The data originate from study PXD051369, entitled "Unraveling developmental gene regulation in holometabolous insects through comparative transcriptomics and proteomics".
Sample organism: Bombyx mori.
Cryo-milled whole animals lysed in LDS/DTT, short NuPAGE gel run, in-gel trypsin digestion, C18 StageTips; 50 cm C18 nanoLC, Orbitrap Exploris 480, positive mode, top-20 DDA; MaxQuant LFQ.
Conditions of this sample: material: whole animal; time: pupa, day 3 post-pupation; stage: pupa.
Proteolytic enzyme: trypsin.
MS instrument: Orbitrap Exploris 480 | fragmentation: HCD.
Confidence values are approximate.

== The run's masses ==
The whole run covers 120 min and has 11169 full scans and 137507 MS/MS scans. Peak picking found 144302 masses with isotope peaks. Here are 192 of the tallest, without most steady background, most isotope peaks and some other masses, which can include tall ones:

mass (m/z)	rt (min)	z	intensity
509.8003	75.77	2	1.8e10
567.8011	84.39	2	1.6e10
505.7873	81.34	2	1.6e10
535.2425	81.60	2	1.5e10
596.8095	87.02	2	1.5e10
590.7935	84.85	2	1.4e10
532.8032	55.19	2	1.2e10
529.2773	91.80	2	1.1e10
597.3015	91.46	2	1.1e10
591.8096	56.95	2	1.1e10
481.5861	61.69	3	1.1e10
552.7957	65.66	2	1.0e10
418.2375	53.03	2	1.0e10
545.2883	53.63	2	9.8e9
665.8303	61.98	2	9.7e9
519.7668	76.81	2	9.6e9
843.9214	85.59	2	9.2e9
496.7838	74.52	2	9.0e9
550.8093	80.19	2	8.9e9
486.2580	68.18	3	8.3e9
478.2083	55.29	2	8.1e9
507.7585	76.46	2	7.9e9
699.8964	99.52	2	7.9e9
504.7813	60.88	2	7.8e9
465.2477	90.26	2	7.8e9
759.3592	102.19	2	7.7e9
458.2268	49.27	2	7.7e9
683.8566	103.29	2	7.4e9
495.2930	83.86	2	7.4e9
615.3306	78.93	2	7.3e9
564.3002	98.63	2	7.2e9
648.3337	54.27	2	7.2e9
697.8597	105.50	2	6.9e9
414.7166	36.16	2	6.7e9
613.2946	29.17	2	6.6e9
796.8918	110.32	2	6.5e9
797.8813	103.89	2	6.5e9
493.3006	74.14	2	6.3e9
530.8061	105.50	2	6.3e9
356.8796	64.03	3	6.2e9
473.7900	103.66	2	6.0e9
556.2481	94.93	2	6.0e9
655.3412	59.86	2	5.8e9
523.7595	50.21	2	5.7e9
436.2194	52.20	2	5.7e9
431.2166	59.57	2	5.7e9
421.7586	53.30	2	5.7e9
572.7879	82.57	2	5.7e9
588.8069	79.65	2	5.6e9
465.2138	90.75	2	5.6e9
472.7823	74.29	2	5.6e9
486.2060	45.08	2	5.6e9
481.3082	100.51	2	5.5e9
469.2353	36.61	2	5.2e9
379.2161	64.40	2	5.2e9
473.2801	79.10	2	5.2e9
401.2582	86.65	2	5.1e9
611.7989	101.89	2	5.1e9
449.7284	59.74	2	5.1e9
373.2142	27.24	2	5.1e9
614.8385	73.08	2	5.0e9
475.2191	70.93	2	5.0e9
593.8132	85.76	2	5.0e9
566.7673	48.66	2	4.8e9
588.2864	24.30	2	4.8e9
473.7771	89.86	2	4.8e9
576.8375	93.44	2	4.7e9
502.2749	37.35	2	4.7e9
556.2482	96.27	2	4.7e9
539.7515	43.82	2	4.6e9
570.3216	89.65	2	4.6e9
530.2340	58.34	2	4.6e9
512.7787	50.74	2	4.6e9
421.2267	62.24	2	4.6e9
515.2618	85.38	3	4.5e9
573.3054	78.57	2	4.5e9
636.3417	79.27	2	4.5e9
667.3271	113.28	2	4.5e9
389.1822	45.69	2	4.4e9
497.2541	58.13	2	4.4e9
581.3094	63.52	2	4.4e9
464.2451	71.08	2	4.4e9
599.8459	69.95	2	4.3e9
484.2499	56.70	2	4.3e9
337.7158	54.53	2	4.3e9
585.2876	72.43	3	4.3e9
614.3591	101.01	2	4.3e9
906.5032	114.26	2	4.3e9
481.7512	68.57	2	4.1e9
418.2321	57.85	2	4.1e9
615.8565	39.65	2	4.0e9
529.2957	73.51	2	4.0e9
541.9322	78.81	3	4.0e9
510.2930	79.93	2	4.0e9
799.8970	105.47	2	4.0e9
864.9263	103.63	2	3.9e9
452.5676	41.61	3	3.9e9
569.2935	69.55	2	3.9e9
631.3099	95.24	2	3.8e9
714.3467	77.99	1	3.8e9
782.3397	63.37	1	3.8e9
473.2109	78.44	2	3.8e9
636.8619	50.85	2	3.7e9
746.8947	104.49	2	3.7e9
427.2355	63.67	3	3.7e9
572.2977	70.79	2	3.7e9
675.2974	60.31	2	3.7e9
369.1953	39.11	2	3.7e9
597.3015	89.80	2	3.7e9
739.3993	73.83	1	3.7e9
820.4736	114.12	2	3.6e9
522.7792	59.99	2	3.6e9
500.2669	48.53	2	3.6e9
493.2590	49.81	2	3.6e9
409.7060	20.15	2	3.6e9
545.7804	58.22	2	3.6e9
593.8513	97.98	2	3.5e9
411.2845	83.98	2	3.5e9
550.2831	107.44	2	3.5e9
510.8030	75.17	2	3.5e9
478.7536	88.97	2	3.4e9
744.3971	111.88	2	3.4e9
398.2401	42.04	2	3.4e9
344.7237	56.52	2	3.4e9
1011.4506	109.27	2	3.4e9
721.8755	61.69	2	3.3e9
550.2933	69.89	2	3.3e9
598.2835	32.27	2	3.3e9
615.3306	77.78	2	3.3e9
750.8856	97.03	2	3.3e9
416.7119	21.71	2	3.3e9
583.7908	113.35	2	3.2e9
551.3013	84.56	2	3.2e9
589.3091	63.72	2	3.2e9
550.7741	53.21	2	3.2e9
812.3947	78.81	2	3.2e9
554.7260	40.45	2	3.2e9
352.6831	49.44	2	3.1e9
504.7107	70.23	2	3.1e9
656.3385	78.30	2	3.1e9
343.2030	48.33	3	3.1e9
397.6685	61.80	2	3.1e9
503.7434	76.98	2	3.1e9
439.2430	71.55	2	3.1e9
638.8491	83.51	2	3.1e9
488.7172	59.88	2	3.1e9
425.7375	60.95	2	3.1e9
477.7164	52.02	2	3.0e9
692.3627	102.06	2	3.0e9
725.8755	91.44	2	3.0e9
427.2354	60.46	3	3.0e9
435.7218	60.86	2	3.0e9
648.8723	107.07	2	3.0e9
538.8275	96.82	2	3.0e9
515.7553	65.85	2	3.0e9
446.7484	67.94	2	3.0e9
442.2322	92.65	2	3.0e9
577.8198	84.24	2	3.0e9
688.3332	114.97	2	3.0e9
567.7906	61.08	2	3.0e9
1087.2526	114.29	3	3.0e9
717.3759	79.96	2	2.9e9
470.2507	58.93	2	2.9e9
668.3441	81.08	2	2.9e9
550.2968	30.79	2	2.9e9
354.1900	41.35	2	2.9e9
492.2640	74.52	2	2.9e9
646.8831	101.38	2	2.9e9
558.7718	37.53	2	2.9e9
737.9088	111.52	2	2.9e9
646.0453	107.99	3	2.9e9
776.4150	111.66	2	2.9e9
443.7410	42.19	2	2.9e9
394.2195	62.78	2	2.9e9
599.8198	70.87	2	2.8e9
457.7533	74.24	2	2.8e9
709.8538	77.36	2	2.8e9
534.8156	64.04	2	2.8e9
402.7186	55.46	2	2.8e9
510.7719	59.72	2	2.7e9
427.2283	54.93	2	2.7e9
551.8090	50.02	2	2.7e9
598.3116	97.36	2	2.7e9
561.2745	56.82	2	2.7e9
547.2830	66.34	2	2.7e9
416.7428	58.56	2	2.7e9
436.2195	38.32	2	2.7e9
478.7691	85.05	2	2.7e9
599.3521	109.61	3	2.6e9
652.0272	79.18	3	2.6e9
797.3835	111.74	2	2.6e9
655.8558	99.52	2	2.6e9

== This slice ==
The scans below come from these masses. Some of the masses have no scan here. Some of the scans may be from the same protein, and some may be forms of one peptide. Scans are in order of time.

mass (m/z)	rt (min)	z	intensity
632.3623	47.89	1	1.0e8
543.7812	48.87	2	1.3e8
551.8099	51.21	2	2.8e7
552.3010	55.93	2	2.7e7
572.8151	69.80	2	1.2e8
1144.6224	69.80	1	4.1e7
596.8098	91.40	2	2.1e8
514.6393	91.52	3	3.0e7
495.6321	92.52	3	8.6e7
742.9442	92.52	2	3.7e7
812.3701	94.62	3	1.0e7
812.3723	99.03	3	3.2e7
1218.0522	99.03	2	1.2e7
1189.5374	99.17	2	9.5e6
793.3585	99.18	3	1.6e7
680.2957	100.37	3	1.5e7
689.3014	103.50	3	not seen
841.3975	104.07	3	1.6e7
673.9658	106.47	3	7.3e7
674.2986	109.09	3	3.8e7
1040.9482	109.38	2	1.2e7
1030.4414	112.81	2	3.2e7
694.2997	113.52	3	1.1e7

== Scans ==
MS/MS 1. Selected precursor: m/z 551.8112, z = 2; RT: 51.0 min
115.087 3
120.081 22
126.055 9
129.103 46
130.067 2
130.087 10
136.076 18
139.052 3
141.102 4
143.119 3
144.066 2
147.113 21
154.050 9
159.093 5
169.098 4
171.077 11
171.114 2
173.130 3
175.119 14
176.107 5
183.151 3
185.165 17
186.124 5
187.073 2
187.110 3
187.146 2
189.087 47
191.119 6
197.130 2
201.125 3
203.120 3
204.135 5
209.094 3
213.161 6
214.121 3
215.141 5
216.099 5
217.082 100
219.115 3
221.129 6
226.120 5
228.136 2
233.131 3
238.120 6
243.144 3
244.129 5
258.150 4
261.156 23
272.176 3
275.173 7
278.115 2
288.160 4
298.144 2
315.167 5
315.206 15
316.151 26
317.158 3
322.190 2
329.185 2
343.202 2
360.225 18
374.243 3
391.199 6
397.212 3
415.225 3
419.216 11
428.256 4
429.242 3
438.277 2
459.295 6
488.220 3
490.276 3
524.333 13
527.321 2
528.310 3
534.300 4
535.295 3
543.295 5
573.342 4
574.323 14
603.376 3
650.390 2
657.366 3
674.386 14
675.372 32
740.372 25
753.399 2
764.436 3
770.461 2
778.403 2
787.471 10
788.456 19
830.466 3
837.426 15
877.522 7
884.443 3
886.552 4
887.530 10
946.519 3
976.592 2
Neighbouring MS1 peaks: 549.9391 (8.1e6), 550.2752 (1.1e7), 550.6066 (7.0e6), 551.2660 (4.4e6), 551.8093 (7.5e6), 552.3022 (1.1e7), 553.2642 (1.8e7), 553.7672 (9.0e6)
Fragment matches: 147.11 y1 +K; 261.16 y2 +N; 360.23 y3 +V; 459.30 y4 +V; 573.34 y5 +N; 674.39 y6 +T; 787.47 y7 +I; 217.08 b2 +SE; 316.15 b3 +V; 429.24 b4 +I; 129.10 y1-H2O; 130.09 y1-NH3; 244.13 y2-NH3; 343.20 y3-NH3; 657.37 y6-NH3; 329.19 y6-NH3 2+; 298.14 b3-H2O; 189.09 a2; 288.16 a3; 543.30 precursor-NH3 2+; 315.17 internal TNV
Candidate: SEVITNVVNK (confidence 99%)

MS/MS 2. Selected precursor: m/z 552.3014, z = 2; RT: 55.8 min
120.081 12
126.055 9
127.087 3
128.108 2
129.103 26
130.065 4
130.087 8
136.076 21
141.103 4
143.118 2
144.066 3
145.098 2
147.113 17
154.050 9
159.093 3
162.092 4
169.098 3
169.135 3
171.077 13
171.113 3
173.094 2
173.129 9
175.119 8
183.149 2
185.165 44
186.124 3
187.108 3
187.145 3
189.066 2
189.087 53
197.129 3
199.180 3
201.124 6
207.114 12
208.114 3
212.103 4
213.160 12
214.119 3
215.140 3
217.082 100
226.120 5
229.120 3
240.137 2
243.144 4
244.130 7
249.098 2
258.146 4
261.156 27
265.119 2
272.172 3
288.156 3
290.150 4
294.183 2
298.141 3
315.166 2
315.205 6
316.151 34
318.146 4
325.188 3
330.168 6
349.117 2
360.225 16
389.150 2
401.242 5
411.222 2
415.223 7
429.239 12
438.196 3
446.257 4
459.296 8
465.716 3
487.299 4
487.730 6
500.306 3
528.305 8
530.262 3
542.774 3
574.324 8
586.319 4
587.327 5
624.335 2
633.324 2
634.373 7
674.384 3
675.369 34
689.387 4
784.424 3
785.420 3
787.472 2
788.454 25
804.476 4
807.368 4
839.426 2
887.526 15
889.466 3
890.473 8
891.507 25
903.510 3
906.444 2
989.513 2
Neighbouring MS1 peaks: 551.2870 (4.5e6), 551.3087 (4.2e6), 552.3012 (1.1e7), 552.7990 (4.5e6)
Compared with scan 1, the neutral mass is about 0.98 Da heavier. Shared peaks include that scan's b2, b3, b4, y1, y2, y3 and y4. Moved by the same mass: scan 1's y5 to 574.32, y6 to 675.37, y7 to 788.45.
Fragment matches: 147.11 y1 +K; 261.16 y2 +N; 360.23 y3 +V; 459.30 y4 +V; 574.32 y5 +N(+0.98); 675.37 y6 +T; 788.45 y7 +I; 887.53 y8 +V; 217.08 b2 +SE; 316.15 b3 +V; 429.24 b4 +I; 129.10 y1-H2O; 130.09 y1-NH3; 243.14 y2-H2O; 244.13 y2-NH3; 298.14 b3-H2O; 411.22 b4-H2O; 189.09 a2; 288.16 a3; 401.24 a4; 185.17 internal VI-CO; 186.12 internal VN-CO; 187.15 internal IT-CO; 197.13 internal IT-H2O; 201.12 internal EV-CO; 213.16 internal VI; 214.12 internal VN; 215.14 internal IT; 229.12 internal EV; 330.17 internal ITN(+0.98); 415.22 internal TN(+0.98)VV
Candidate: SEVITN(+0.98)VVNK (confidence 99%)

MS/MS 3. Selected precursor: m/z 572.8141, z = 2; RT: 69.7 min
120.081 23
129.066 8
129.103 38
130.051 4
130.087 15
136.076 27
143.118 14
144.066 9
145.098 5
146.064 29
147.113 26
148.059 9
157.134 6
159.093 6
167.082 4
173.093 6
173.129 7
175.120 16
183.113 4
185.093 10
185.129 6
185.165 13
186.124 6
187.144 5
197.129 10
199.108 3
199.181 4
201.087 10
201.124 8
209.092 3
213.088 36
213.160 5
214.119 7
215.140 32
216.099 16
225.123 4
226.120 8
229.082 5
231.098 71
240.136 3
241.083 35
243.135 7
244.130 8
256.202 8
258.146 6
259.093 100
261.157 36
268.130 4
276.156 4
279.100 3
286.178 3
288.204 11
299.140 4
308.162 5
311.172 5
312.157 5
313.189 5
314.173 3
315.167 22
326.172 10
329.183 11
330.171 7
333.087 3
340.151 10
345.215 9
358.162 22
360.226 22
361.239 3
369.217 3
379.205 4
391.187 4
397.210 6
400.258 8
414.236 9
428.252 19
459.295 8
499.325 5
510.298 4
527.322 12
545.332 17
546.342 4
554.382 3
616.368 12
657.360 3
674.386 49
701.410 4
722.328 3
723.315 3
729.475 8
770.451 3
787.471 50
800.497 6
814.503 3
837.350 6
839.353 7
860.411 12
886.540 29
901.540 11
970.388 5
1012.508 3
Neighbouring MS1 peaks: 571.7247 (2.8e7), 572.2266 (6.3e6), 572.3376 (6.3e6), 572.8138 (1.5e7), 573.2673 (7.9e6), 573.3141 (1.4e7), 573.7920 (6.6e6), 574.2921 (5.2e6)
Compared with scan 1, this peptide measures about 42.01 Da heavier. Shared peaks include that scan's y1, y2, y3, y4, y6 and y7. Moved by the same mass: scan 1's b2 to 259.09, b3 to 358.16.
Fragment matches: 147.11 y1 +K; 261.16 y2 +N; 360.23 y3 +V; 459.30 y4 +V; 674.39 y6 +TN; 787.47 y7 +I; 886.54 y8 +V; 130.05 b1 +(+42.01)-S; 259.09 b2 +E; 358.16 b3 +V; 129.10 y1-H2O; 130.09 y1-NH3; 244.13 y2-NH3; 657.36 y6-NH3; 329.18 y6-NH3 2+; 770.45 y7-NH3; 241.08 b2-H2O; 340.15 b3-H2O; 231.10 a2; 330.17 a3; 185.17 internal VI-CO; 186.12 internal NV-CO; 187.14 internal IT-CO; 197.13 internal IT-H2O; 213.16 internal VI; 214.12 internal NV; 215.14 internal IT; 216.10 internal TN; 313.19 internal NVV; 315.17 internal TNV; 414.24 internal TNVV; 428.25 internal VITN
Candidate: (+42.01)-SEVITNVVNK (confidence 85%) / other (confidence 15%)

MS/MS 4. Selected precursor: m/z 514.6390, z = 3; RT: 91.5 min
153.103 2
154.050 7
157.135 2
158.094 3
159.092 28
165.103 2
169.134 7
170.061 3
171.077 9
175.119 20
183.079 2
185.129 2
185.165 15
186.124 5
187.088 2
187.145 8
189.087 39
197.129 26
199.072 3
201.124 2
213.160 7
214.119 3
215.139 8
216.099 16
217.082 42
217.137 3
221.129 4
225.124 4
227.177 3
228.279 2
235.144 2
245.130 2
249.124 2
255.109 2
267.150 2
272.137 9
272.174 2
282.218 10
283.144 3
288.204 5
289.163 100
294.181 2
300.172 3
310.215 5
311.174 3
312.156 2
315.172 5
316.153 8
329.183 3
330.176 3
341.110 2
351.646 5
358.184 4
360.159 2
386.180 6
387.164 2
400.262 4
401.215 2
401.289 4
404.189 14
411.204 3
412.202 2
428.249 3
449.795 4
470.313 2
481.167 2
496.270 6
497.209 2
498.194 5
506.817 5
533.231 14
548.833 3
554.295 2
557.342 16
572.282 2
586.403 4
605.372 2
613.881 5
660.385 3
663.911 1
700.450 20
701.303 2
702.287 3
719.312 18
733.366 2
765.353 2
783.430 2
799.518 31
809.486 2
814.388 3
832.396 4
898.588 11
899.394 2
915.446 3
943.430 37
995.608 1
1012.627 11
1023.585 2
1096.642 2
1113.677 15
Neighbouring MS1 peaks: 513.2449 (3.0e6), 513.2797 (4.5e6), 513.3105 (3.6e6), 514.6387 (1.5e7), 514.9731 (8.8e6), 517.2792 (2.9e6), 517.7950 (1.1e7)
Compared with scan 1, this peptide measures about 439.29 Da heavier. Recurring here: that scan's b2 and b3. Moved by the same mass: that scan's y1 to 586.40 (y4 here), y2 to 700.45 (y5 here), y3 to 799.52 (y6 here), y4 to 898.59 (y7 here), y5 to 1012.63 (y8 here).
Fragment matches: 175.12 y1 +R; 288.20 y2 +I; 401.29 y3 +L; 586.40 y4 +K(+57.02); 700.45 y5 +N; 799.52 y6 +V; 400.26 y6 2+; 898.59 y7 +V; 449.80 y7 2+; 1012.63 y8 +N; 506.82 y8 2+; 1113.68 y9 +T; 557.34 y9 2+; 613.88 y10 2+ +I; 217.08 b2 +SE; 316.15 b3 +V; 158.09 y1-NH3; 995.61 y8-NH3; 1096.64 y9-NH3; 548.83 y9-NH3 2+; 605.37 y10-NH3 2+; 199.07 b2-H2O; 189.09 a2; 311.17 internal ITN-H2O; 329.18 internal ITN; 428.25 internal VITN
Candidate: SEVITNVVNK(+57.02)LIR (confidence 90%)

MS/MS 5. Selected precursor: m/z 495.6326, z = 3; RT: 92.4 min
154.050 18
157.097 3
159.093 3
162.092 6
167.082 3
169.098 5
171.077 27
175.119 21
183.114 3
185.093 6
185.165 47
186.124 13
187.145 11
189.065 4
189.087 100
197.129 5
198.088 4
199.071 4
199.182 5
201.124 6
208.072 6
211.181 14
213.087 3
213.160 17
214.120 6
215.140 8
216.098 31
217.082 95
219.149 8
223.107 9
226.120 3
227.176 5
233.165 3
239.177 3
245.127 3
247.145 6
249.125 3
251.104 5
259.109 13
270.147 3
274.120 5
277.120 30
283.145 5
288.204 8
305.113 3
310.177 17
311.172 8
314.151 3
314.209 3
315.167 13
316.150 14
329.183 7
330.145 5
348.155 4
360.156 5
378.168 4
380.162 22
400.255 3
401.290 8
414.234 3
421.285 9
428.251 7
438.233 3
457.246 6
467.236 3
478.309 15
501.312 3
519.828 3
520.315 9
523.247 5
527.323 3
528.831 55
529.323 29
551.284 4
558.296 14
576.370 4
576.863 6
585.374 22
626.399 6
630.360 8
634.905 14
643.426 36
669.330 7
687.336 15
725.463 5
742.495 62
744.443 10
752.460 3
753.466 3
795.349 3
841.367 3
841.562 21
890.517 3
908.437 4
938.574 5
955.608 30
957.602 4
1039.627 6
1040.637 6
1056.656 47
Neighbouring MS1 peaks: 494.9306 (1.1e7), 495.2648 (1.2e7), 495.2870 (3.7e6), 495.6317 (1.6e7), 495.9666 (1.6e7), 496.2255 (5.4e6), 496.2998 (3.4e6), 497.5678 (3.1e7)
Against scan 4, this peptide measures about 57.02 Da lighter. Recurring here: scan 4's b2, b3, y1, y2 and y3. Moved by the same mass, divided by the ion's charge: that scan's y5 to 643.43, y6 to 742.50, y7 to 841.56, y7 2+ to 421.29, y8 to 955.61.
Fragment matches: 175.12 y1 +R; 288.20 y2 +I; 401.29 y3 +L; 643.43 y5 +NK; 742.50 y6 +V; 841.56 y7 +V; 421.29 y7 2+; 955.61 y8 +N; 478.31 y8 2+; 1056.66 y9 +T; 528.83 y9 2+; 585.37 y10 2+ +I; 634.91 y11 2+ +V; 217.08 b2 +SE; 316.15 b3 +V; 626.40 y5-NH3; 725.46 y6-NH3; 938.57 y8-NH3; 1039.63 y9-NH3; 519.83 y9-H2O 2+; 520.32 y9-NH3 2+; 576.37 y10-H2O 2+; 576.86 y10-NH3 2+; 199.07 b2-H2O; 189.09 a2; 185.17 internal VI-CO; 186.12 internal NV-CO; 187.15 internal IT-CO; 197.13 internal IT-H2O; 198.09 internal TN-H2O; 199.18 internal LI-CO; 213.16 internal VI; 214.12 internal NV; 215.14 internal IT; 216.10 internal TN; 227.18 internal LI; 311.17 internal ITN-H2O; 314.21 internal VIT; 315.17 internal TNV; 329.18 internal ITN; 414.23 internal TNVV; 428.25 internal VITN; 1040.64 y9-NH3 iso1
Candidate: SEVITNVVNKLIR (confidence 99%)

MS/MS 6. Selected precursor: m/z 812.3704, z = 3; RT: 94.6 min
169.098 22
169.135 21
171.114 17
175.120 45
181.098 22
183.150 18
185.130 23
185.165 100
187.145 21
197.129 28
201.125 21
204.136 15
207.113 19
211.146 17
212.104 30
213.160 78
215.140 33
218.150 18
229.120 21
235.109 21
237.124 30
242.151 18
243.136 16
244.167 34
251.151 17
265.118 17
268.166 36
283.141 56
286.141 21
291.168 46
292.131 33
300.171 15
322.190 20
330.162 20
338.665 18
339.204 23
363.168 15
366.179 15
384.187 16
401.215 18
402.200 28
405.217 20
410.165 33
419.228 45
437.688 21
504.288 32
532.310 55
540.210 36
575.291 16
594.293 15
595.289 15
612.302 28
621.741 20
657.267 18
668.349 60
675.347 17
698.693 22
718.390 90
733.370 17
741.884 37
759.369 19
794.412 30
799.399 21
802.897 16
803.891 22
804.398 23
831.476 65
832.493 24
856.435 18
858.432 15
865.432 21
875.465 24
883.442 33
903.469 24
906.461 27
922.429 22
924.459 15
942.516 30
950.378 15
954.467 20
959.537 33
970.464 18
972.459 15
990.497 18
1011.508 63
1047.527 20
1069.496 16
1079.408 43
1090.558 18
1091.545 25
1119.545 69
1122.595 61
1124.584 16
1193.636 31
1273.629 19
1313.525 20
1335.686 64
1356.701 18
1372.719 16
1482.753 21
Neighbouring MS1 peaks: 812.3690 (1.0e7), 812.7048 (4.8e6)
Fragment matches: 291.17 y3 +GSK; 419.23 y4 +Q; 532.31 y5 +L; 718.39 y6 +W; 831.48 y7 +L; 959.54 y8 +Q; 1122.60 y9 +Y; 1193.64 y10 +A; 1356.70 y11 +Y; 410.17 b6 2+; 950.38 b7 +M; 1079.41 b8 +E; 540.21 b8 2+; 621.74 b9 2+ +Y; 1313.53 b10 +A; 657.27 b10 2+; 401.22 y4-H2O; 402.20 y4-NH3; 942.52 y8-NH3; 363.17 internal AYQ; 405.22 internal YQL
Candidate: NNK(+57.02)MNC(+57.02)MEYAYQLWLQGSK (confidence 50%) / NNKM(+57.02)NC(+57.02)MEYAYQLWLQGSK (confidence 20%) / other (confidence 30%)

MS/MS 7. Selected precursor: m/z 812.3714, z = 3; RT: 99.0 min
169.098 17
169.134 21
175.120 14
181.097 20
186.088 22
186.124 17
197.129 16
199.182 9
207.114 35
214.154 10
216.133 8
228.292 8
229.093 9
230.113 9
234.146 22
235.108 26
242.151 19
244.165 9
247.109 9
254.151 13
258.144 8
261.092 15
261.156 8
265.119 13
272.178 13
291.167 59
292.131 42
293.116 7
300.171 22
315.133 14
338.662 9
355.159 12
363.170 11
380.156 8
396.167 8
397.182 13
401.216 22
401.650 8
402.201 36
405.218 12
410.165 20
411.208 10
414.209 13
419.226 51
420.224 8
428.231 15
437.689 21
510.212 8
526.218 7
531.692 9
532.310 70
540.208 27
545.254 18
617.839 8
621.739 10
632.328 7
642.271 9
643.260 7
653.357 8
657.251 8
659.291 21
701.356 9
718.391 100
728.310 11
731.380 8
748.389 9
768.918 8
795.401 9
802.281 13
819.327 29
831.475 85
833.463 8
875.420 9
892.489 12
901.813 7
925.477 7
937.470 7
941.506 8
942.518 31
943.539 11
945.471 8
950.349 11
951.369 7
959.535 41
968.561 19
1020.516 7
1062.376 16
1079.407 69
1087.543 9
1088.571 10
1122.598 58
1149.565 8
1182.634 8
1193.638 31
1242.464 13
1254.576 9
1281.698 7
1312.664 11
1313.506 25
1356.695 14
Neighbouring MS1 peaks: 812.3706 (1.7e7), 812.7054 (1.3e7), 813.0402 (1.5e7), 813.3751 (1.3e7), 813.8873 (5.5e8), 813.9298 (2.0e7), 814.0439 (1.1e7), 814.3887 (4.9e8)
Fragment matches: 234.15 y2 +SK; 291.17 y3 +G; 419.23 y4 +Q; 532.31 y5 +L; 718.39 y6 +W; 831.48 y7 +L; 959.54 y8 +Q; 1122.60 y9 +Y; 1193.64 y10 +A; 1356.70 y11 +Y; 229.09 b2 +NN; 414.21 b3 +K(+57.02); 545.25 b4 +M; 659.29 b5 +N; 819.33 b6 +C(+57.02); 410.17 b6 2+; 1079.41 b8 +ME; 540.21 b8 2+; 1242.46 b9 +Y; 621.74 b9 2+; 1313.51 b10 +A; 657.25 b10 2+; 216.13 y2-H2O; 401.22 y4-H2O; 402.20 y4-NH3; 258.14 y5-NH3 2+; 701.36 y6-NH3; 942.52 y8-NH3; 397.18 b3-NH3; 642.27 b5-NH3; 401.65 b6-NH3 2+; 1062.38 b8-NH3; 531.69 b8-NH3 2+; 186.09 internal QG; 207.11 internal YA-CO; 214.15 internal QL-CO; 235.11 internal YA; 242.15 internal QL; 261.09 internal ME; 265.12 internal EY-CO; 272.18 internal LW-CO; 292.13 internal YQ; 293.12 internal EY; 300.17 internal LW; 363.17 internal AYQ; 428.23 internal QLW
Candidate: NNK(+57.02)MNC(+57.02)MEYAYQLWLQGSK (confidence 90%)

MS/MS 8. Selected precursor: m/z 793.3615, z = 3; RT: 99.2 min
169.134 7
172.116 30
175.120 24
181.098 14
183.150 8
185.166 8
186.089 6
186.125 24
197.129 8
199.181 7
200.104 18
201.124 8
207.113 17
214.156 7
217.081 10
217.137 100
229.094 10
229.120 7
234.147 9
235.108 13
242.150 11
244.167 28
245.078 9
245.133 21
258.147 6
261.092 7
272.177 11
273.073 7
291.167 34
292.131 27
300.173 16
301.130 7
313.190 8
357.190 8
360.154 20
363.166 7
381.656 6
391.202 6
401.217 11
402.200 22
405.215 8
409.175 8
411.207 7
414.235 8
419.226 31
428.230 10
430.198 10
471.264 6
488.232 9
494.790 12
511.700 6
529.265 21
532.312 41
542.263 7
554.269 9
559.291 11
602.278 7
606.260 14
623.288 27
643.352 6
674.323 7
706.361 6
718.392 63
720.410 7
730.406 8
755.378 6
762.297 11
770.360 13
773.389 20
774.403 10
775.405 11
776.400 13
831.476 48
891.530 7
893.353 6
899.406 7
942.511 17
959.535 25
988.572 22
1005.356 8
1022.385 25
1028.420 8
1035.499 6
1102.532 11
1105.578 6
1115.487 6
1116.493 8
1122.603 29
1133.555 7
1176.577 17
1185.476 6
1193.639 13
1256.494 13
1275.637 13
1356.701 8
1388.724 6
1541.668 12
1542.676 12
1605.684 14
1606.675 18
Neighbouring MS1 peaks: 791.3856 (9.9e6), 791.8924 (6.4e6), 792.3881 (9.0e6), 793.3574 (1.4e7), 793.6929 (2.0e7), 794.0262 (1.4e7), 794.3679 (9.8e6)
Compared with scan 7, the neutral mass is about 57.03 Da lighter. Recurring here: scan 7's y4, y5, y6, y7, y8, y9, y10 and y11. Moved by the same mass, divided by the ion's charge: scan 7's b4 to 488.23, b6 2+ to 381.66, b8 to 1022.39, b8 2+ to 511.70, b10 to 1256.49.
Fragment matches: 234.15 y2 +SK; 291.17 y3 +G; 419.23 y4 +Q; 532.31 y5 +L; 718.39 y6 +W; 831.48 y7 +L; 959.54 y8 +Q; 1122.60 y9 +Y; 1193.64 y10 +A; 1356.70 y11 +Y; 229.09 b2 +NN; 357.19 b3 +K; 488.23 b4 +M; 602.28 b5 +N; 381.66 b6 2+ +C(+57.02); 893.35 b7 +M; 1022.39 b8 +E; 511.70 b8 2+; 1256.49 b10 +YA; 1116.49 b18 2+; 401.22 y4-H2O; 402.20 y4-NH3; 258.15 y5-NH3 2+; 942.51 y8-NH3; 471.26 y8-H2O 2+; 1105.58 y9-NH3; 1005.36 b8-NH3; 363.17 internal AYQ; 405.22 internal YQL; 428.23 internal QLW
Candidate: NNKMNC(+57.02)MEYAYQLWLQGSK (confidence 99%)

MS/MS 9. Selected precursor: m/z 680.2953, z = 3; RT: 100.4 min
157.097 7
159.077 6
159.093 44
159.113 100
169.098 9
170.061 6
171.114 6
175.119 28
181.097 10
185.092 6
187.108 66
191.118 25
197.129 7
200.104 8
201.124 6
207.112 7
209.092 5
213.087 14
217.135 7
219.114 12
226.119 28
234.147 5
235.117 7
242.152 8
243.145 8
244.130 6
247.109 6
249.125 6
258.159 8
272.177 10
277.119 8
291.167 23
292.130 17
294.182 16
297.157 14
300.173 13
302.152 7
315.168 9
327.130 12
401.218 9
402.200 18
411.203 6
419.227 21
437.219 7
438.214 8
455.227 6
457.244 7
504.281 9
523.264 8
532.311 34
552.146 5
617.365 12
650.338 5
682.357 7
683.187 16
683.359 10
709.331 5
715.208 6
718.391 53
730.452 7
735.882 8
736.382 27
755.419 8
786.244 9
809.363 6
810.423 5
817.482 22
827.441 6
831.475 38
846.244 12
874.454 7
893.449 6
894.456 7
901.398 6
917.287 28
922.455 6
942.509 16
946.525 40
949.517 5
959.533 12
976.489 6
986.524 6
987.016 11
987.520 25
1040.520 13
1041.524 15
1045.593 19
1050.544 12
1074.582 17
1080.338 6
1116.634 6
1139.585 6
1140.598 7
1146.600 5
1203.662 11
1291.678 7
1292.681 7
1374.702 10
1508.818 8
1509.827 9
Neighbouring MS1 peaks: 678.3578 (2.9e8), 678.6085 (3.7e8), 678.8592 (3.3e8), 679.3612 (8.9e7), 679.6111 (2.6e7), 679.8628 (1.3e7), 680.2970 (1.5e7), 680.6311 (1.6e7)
Against scan 8, this peptide measures about 339.20 Da lighter. Recurring here: that scan's y2, y3, y4, y5, y6, y7 and y8. Shifted by that mass: scan 8's b8 to 683.19 (b5 here), b10 to 917.29 (b7 here).
Fragment matches: 234.15 y2 +SK; 291.17 y3 +G; 419.23 y4 +Q; 532.31 y5 +L; 718.39 y6 +W; 831.48 y7 +L; 959.53 y8 +Q; 683.19 b5; 846.24 b6 +Y; 917.29 b7 +A; 401.22 y4-H2O; 402.20 y4-NH3; 942.51 y8-NH3; 552.15 internal N(+0.98)C(+57.02)M(+15.99)E; 159.09 W immonium
Candidate: MN(+0.98)C(+57.02)M(+15.99)EYAYQLWLQGSK (confidence 70%) / M(+15.99)N(+0.98)C(+57.02)MEYAYQLWLQGSK (confidence 30%)

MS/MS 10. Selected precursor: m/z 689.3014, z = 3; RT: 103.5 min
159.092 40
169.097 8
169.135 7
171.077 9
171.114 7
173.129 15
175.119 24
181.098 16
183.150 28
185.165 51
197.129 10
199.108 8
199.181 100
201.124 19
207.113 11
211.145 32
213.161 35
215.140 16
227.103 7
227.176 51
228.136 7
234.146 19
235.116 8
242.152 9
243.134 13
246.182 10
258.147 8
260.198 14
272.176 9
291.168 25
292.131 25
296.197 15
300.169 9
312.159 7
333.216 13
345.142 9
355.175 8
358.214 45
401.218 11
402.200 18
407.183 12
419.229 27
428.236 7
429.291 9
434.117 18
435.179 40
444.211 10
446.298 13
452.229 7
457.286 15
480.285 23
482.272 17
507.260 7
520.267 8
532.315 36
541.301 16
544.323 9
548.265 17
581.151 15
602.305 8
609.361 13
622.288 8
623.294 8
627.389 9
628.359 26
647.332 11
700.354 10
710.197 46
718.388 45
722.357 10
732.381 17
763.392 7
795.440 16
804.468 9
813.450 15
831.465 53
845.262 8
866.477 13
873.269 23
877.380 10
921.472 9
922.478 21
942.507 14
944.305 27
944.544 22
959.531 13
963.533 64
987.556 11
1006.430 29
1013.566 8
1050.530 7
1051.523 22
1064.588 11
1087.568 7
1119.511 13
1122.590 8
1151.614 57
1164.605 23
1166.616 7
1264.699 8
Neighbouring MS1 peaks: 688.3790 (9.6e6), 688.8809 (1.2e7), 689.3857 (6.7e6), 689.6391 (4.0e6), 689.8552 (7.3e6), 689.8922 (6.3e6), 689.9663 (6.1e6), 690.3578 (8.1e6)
Compared with scan 8, the neutral mass is about 312.18 Da lighter. The peaks in common include that scan's y2, y3, y4, y5, y6, y7, y8 and y9. Shifted by that mass: that scan's b8 to 710.20 (b5 here), b10 to 944.31 (b7 here).
Fragment matches: 234.15 y2 +SK; 291.17 y3 +G; 419.23 y4 +Q; 532.32 y5 +L; 718.39 y6 +W; 831.47 y7 +L; 959.53 y8 +Q; 1122.59 y9 +Y; 434.12 b3 +(+27.99)-MNC(+57.02); 581.15 b4 +M(+15.99); 710.20 b5 +E; 873.27 b6 +Y; 944.31 b7 +A; 401.22 y4-H2O; 402.20 y4-NH3; 258.15 y5-NH3 2+; 813.45 y7-H2O; 942.51 y8-NH3; 845.26 a6; 159.09 W immonium
Candidate: (+27.99)-MNC(+57.02)M(+15.99)EYAYQLWLQGSK (confidence 85%) / other (confidence 15%)

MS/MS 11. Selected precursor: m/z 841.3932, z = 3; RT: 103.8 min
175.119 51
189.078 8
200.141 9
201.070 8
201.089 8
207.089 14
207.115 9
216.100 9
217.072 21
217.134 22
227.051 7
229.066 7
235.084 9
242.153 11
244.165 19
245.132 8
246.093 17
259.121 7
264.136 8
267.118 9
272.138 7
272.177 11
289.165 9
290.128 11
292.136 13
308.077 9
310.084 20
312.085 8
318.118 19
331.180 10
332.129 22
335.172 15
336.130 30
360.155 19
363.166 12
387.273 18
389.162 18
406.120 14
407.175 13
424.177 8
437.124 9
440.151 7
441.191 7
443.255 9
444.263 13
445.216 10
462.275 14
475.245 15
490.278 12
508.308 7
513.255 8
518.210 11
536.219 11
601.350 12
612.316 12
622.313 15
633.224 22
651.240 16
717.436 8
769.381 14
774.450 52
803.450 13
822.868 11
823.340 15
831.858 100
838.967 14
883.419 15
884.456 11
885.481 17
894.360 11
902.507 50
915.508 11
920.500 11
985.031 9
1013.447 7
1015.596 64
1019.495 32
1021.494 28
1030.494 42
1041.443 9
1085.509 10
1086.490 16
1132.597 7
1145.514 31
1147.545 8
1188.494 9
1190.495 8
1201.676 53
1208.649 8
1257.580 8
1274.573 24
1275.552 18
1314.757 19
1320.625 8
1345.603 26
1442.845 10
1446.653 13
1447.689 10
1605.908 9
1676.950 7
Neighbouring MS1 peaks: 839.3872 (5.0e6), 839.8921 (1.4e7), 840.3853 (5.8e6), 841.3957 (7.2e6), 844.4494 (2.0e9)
Fragment matches: 175.12 y1 +R; 387.27 y3 +IV; 717.44 y6 +SKD; 774.45 y7 +G; 902.51 y8 +Q; 1015.60 y9 +L; 508.31 y9 2+; 1201.68 y10 +W; 601.35 y10 2+; 1314.76 y11 +L; 1442.85 y12 +Q; 1605.91 y13 +Y; 803.45 y13 2+; 1676.95 y14 +A; 838.97 y14 2+; 920.50 y15 2+ +Y; 985.03 y16 2+ +E; 246.09 b2 +MN; 406.12 b3 +C(+57.02); 885.48 y8-NH3; 229.07 b2-NH3; 440.15 internal M(+15.99)EY
Candidate: MNC(+57.02)M(+15.99)EYAYQLWLQGSKDIVR picked at isotope +1 (confidence 99%)

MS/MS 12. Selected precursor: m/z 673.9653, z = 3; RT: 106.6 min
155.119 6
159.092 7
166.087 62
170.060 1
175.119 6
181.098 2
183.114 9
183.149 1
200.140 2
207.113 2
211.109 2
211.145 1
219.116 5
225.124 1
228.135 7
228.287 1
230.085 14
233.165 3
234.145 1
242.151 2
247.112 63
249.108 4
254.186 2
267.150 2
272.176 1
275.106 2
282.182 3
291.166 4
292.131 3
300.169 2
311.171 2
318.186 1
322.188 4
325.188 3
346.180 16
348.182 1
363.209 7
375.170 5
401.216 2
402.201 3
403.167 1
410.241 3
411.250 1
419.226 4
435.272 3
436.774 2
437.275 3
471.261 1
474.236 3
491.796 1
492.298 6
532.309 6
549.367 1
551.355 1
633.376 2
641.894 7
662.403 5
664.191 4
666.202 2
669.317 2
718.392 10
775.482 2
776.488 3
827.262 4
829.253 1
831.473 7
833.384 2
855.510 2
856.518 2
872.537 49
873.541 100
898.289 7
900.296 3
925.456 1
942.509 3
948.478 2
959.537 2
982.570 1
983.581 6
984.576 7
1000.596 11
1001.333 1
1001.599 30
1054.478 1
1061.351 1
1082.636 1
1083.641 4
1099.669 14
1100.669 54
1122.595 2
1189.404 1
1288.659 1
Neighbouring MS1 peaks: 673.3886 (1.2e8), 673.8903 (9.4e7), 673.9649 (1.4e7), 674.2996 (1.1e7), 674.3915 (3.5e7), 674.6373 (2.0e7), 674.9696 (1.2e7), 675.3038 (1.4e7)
Fragment matches: 234.15 y2 +SK; 291.17 y3 +G; 419.23 y4 +Q; 532.31 y5 +L; 718.39 y6 +W; 831.47 y7 +L; 959.54 y8 +Q; 1122.60 y9 +Y; 664.19 b5; 827.26 b6 +Y; 898.29 b7 +A; 1061.35 b8 +Y; 1189.40 b9 +Q; 401.22 y4-H2O; 402.20 y4-NH3; 942.51 y8-NH3; 471.26 y8-H2O 2+; 159.09 W immonium
Candidate: MNC(+57.02)M(+15.99)E(-18.01)YAYQLWLQGSK (confidence 20%) / M(+15.99)NC(+57.02)ME(-18.01)YAYQLWLQGSK (confidence 20%) / other (confidence 60%)

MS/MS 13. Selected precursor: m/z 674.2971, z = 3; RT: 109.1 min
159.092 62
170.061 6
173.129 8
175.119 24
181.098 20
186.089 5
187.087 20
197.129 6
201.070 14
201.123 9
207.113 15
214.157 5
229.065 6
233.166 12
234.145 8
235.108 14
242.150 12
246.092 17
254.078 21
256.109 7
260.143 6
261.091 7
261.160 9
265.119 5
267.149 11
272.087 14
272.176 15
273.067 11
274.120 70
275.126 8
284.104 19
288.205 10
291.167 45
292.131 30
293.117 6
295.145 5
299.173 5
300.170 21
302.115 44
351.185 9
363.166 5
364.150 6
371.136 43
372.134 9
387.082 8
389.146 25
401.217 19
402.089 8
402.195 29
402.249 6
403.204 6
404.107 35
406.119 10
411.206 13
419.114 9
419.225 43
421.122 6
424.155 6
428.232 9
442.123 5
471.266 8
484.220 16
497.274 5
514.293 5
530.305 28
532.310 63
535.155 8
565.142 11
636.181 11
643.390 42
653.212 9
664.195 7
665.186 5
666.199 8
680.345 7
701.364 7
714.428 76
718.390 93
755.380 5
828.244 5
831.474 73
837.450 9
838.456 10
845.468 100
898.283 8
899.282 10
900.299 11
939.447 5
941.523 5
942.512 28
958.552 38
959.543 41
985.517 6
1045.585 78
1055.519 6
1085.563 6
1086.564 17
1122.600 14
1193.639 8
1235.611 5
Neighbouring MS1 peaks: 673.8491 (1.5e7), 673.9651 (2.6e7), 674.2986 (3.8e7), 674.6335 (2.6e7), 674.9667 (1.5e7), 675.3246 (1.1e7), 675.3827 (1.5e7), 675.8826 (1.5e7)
Fragment matches: no assignments
Candidate: unknown

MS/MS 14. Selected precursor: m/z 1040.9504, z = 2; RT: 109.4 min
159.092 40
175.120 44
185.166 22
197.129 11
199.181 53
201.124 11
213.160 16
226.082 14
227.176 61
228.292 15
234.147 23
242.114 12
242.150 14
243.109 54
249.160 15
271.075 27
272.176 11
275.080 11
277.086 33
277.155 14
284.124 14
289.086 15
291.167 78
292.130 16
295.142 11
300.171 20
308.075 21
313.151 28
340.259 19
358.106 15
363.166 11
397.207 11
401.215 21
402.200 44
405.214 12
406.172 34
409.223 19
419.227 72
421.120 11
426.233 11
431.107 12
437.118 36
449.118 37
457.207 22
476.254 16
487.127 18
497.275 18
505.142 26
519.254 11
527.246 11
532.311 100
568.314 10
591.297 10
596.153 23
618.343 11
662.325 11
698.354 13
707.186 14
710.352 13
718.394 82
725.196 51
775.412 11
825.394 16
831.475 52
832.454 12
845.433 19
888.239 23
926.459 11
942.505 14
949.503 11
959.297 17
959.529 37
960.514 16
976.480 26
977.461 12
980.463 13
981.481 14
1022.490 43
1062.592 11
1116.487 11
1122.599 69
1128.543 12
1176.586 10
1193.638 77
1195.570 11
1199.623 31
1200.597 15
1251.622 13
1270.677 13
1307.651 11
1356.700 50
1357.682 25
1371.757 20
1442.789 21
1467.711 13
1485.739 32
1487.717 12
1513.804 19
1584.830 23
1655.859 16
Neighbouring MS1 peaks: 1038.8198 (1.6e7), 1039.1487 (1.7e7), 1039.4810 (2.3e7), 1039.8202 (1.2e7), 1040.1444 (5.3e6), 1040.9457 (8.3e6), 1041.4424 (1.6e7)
Against scan 10, the neutral mass is about 15.00 Da heavier. Shared peaks include that scan's y2, y3, y4, y5, y6, y7, y8 and y9. Moved by the same mass: that scan's b7 to 959.30.
Fragment matches: 234.15 y2 +SK; 291.17 y3 +G; 419.23 y4 +Q; 532.31 y5 +L; 718.39 y6 +W; 831.48 y7 +L; 959.53 y8 +Q; 1122.60 y9 +Y; 1193.64 y10 +A; 1356.70 y11 +Y; 1485.74 y12 +E; 959.30 b7; 401.22 y4-H2O; 402.20 y4-NH3; 942.51 y8-NH3; 707.19 b5-H2O; 363.17 internal AYQ; 405.21 internal YQL; 437.12 internal C(+57.02)M(+15.99)E; 476.25 internal AYQL; 591.30 internal YQLW; 159.09 W immonium
Candidate: (+43.01)-MNC(+57.02)M(+15.99)EYAYQLWLQGSK (confidence 55%) / (+43.01)-M(+15.99)NC(+57.02)MEYAYQLWLQGSK (confidence 30%) / other (confidence 15%)

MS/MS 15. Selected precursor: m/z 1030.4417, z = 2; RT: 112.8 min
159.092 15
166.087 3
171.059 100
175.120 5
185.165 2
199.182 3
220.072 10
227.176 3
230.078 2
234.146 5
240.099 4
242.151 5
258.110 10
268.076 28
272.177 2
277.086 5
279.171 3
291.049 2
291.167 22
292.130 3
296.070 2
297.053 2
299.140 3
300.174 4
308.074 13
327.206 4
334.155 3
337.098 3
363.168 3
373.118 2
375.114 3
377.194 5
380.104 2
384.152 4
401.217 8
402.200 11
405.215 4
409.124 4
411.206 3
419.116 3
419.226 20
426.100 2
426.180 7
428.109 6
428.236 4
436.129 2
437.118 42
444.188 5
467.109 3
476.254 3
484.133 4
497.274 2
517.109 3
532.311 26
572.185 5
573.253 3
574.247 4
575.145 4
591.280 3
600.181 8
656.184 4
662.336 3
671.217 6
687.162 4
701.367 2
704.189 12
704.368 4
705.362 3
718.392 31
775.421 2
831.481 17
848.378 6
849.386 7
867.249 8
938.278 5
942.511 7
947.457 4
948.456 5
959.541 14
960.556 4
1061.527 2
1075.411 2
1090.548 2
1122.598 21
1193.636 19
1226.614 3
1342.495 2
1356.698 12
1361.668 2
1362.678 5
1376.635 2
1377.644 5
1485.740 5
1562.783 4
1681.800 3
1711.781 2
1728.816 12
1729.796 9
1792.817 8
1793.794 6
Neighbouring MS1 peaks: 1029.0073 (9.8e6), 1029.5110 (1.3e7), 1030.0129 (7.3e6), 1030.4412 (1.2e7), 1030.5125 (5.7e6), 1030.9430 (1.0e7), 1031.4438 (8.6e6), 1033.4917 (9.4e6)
Fragment matches: no assignments
Candidate: unknown

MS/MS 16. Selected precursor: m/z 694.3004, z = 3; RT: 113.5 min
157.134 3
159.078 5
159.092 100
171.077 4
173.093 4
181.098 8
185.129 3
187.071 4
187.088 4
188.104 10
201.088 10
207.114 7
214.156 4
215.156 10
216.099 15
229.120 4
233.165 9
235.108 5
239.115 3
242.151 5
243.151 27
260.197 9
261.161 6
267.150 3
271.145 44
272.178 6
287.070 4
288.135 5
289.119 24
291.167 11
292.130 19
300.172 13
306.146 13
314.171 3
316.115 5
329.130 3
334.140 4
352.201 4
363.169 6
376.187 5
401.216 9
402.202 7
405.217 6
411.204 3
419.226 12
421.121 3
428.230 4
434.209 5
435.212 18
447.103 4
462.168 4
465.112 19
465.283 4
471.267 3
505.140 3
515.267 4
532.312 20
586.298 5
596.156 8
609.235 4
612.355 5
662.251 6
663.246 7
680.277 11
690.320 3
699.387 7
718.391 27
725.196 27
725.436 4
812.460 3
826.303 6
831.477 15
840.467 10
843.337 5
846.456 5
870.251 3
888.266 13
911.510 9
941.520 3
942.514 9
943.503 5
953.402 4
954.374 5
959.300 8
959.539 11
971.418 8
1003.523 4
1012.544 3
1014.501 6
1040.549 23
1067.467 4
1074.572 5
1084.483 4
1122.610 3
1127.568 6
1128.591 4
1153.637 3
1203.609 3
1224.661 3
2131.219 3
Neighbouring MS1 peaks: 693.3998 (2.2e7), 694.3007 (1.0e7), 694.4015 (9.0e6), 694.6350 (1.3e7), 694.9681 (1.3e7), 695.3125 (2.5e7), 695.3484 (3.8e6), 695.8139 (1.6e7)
Fragment matches: 291.17 y3 +GSK; 419.23 y4 +Q; 532.31 y5 +L; 718.39 y6 +W; 831.48 y7 +L; 959.54 y8 +Q; 1122.61 y9 +Y; 596.16 b4; 725.20 b5 +E; 888.27 b6 +Y; 959.30 b7 +A; 401.22 y4-H2O; 402.20 y4-NH3; 941.52 y8-H2O; 942.51 y8-NH3; 471.27 y8-H2O 2+; 870.25 b6-H2O; 363.17 internal AYQ; 405.22 internal YQL; 428.23 internal QLW; 159.09 W immonium
Candidate: (+43.01)-MNC(+57.02)M(+15.99)EYAYQLWLQGSK (confidence 50%) / (+43.01)-M(+15.99)NC(+57.02)MEYAYQLWLQGSK (confidence 40%)

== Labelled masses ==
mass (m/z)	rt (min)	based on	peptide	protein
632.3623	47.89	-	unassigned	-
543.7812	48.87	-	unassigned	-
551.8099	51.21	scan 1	SEVITNVVNK	LP3 (or a close relative)
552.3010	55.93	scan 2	SEVITN(+0.98)VVNK	LP3 (or a close relative)
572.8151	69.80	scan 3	(+42.01)-SEVITNVVNK	LP3 (or a close relative)
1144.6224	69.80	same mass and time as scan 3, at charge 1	(+42.01)-SEVITNVVNK	LP3 (or a close relative)
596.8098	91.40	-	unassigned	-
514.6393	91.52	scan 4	SEVITNVVNK(+57.02)LIR	LP3 (or a close relative)
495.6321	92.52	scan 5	SEVITNVVNKLIR	LP3 (or a close relative)
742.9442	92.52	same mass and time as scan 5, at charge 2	SEVITNVVNKLIR	LP3 (or a close relative)
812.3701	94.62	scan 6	NNK(+57.02)MNC(+57.02)MEYAYQLWLQGSK (uncertain)	LP3 (or a close relative), if the peptide is right
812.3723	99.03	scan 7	NNK(+57.02)MNC(+57.02)MEYAYQLWLQGSK	LP3 (or a close relative)
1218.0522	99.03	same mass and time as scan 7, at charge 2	NNK(+57.02)MNC(+57.02)MEYAYQLWLQGSK	LP3 (or a close relative)
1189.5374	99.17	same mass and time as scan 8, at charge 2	NNKMNC(+57.02)MEYAYQLWLQGSK	LP3 (or a close relative)
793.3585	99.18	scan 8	NNKMNC(+57.02)MEYAYQLWLQGSK	LP3 (or a close relative)
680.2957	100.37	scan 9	MN(+0.98)C(+57.02)M(+15.99)EYAYQLWLQGSK (site uncertain)	LP3 (or a close relative)
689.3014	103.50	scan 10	(+27.99)-MNC(+57.02)M(+15.99)EYAYQLWLQGSK	LP3 (or a close relative)
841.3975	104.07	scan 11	MNC(+57.02)M(+15.99)EYAYQLWLQGSKDIVR picked at isotope +1	LP3 (or a close relative)
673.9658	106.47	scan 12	MNC(+57.02)M(+15.99)E(-18.01)YAYQLWLQGSK (only a guess)	LP3 (or a close relative), if the peptide is right
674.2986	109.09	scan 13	unassigned	-
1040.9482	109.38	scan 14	(+43.01)-MNC(+57.02)M(+15.99)EYAYQLWLQGSK (site uncertain)	LP3 (or a close relative)
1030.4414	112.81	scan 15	unassigned	-
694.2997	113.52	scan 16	(+43.01)-MNC(+57.02)M(+15.99)EYAYQLWLQGSK (site uncertain)	LP3 (or a close relative)

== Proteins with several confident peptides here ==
- Scans 1, 2, 3, 4, 5, 7, 8, 9, 10, 11, 14 and 16: 5 peptides of Low molecular mass lipoprotein 3 (LP3, Q00802). These scans cover residues 56-91 of its 256 residues. Each could also come from a close relative. Scans 6 and 12 may belong here too.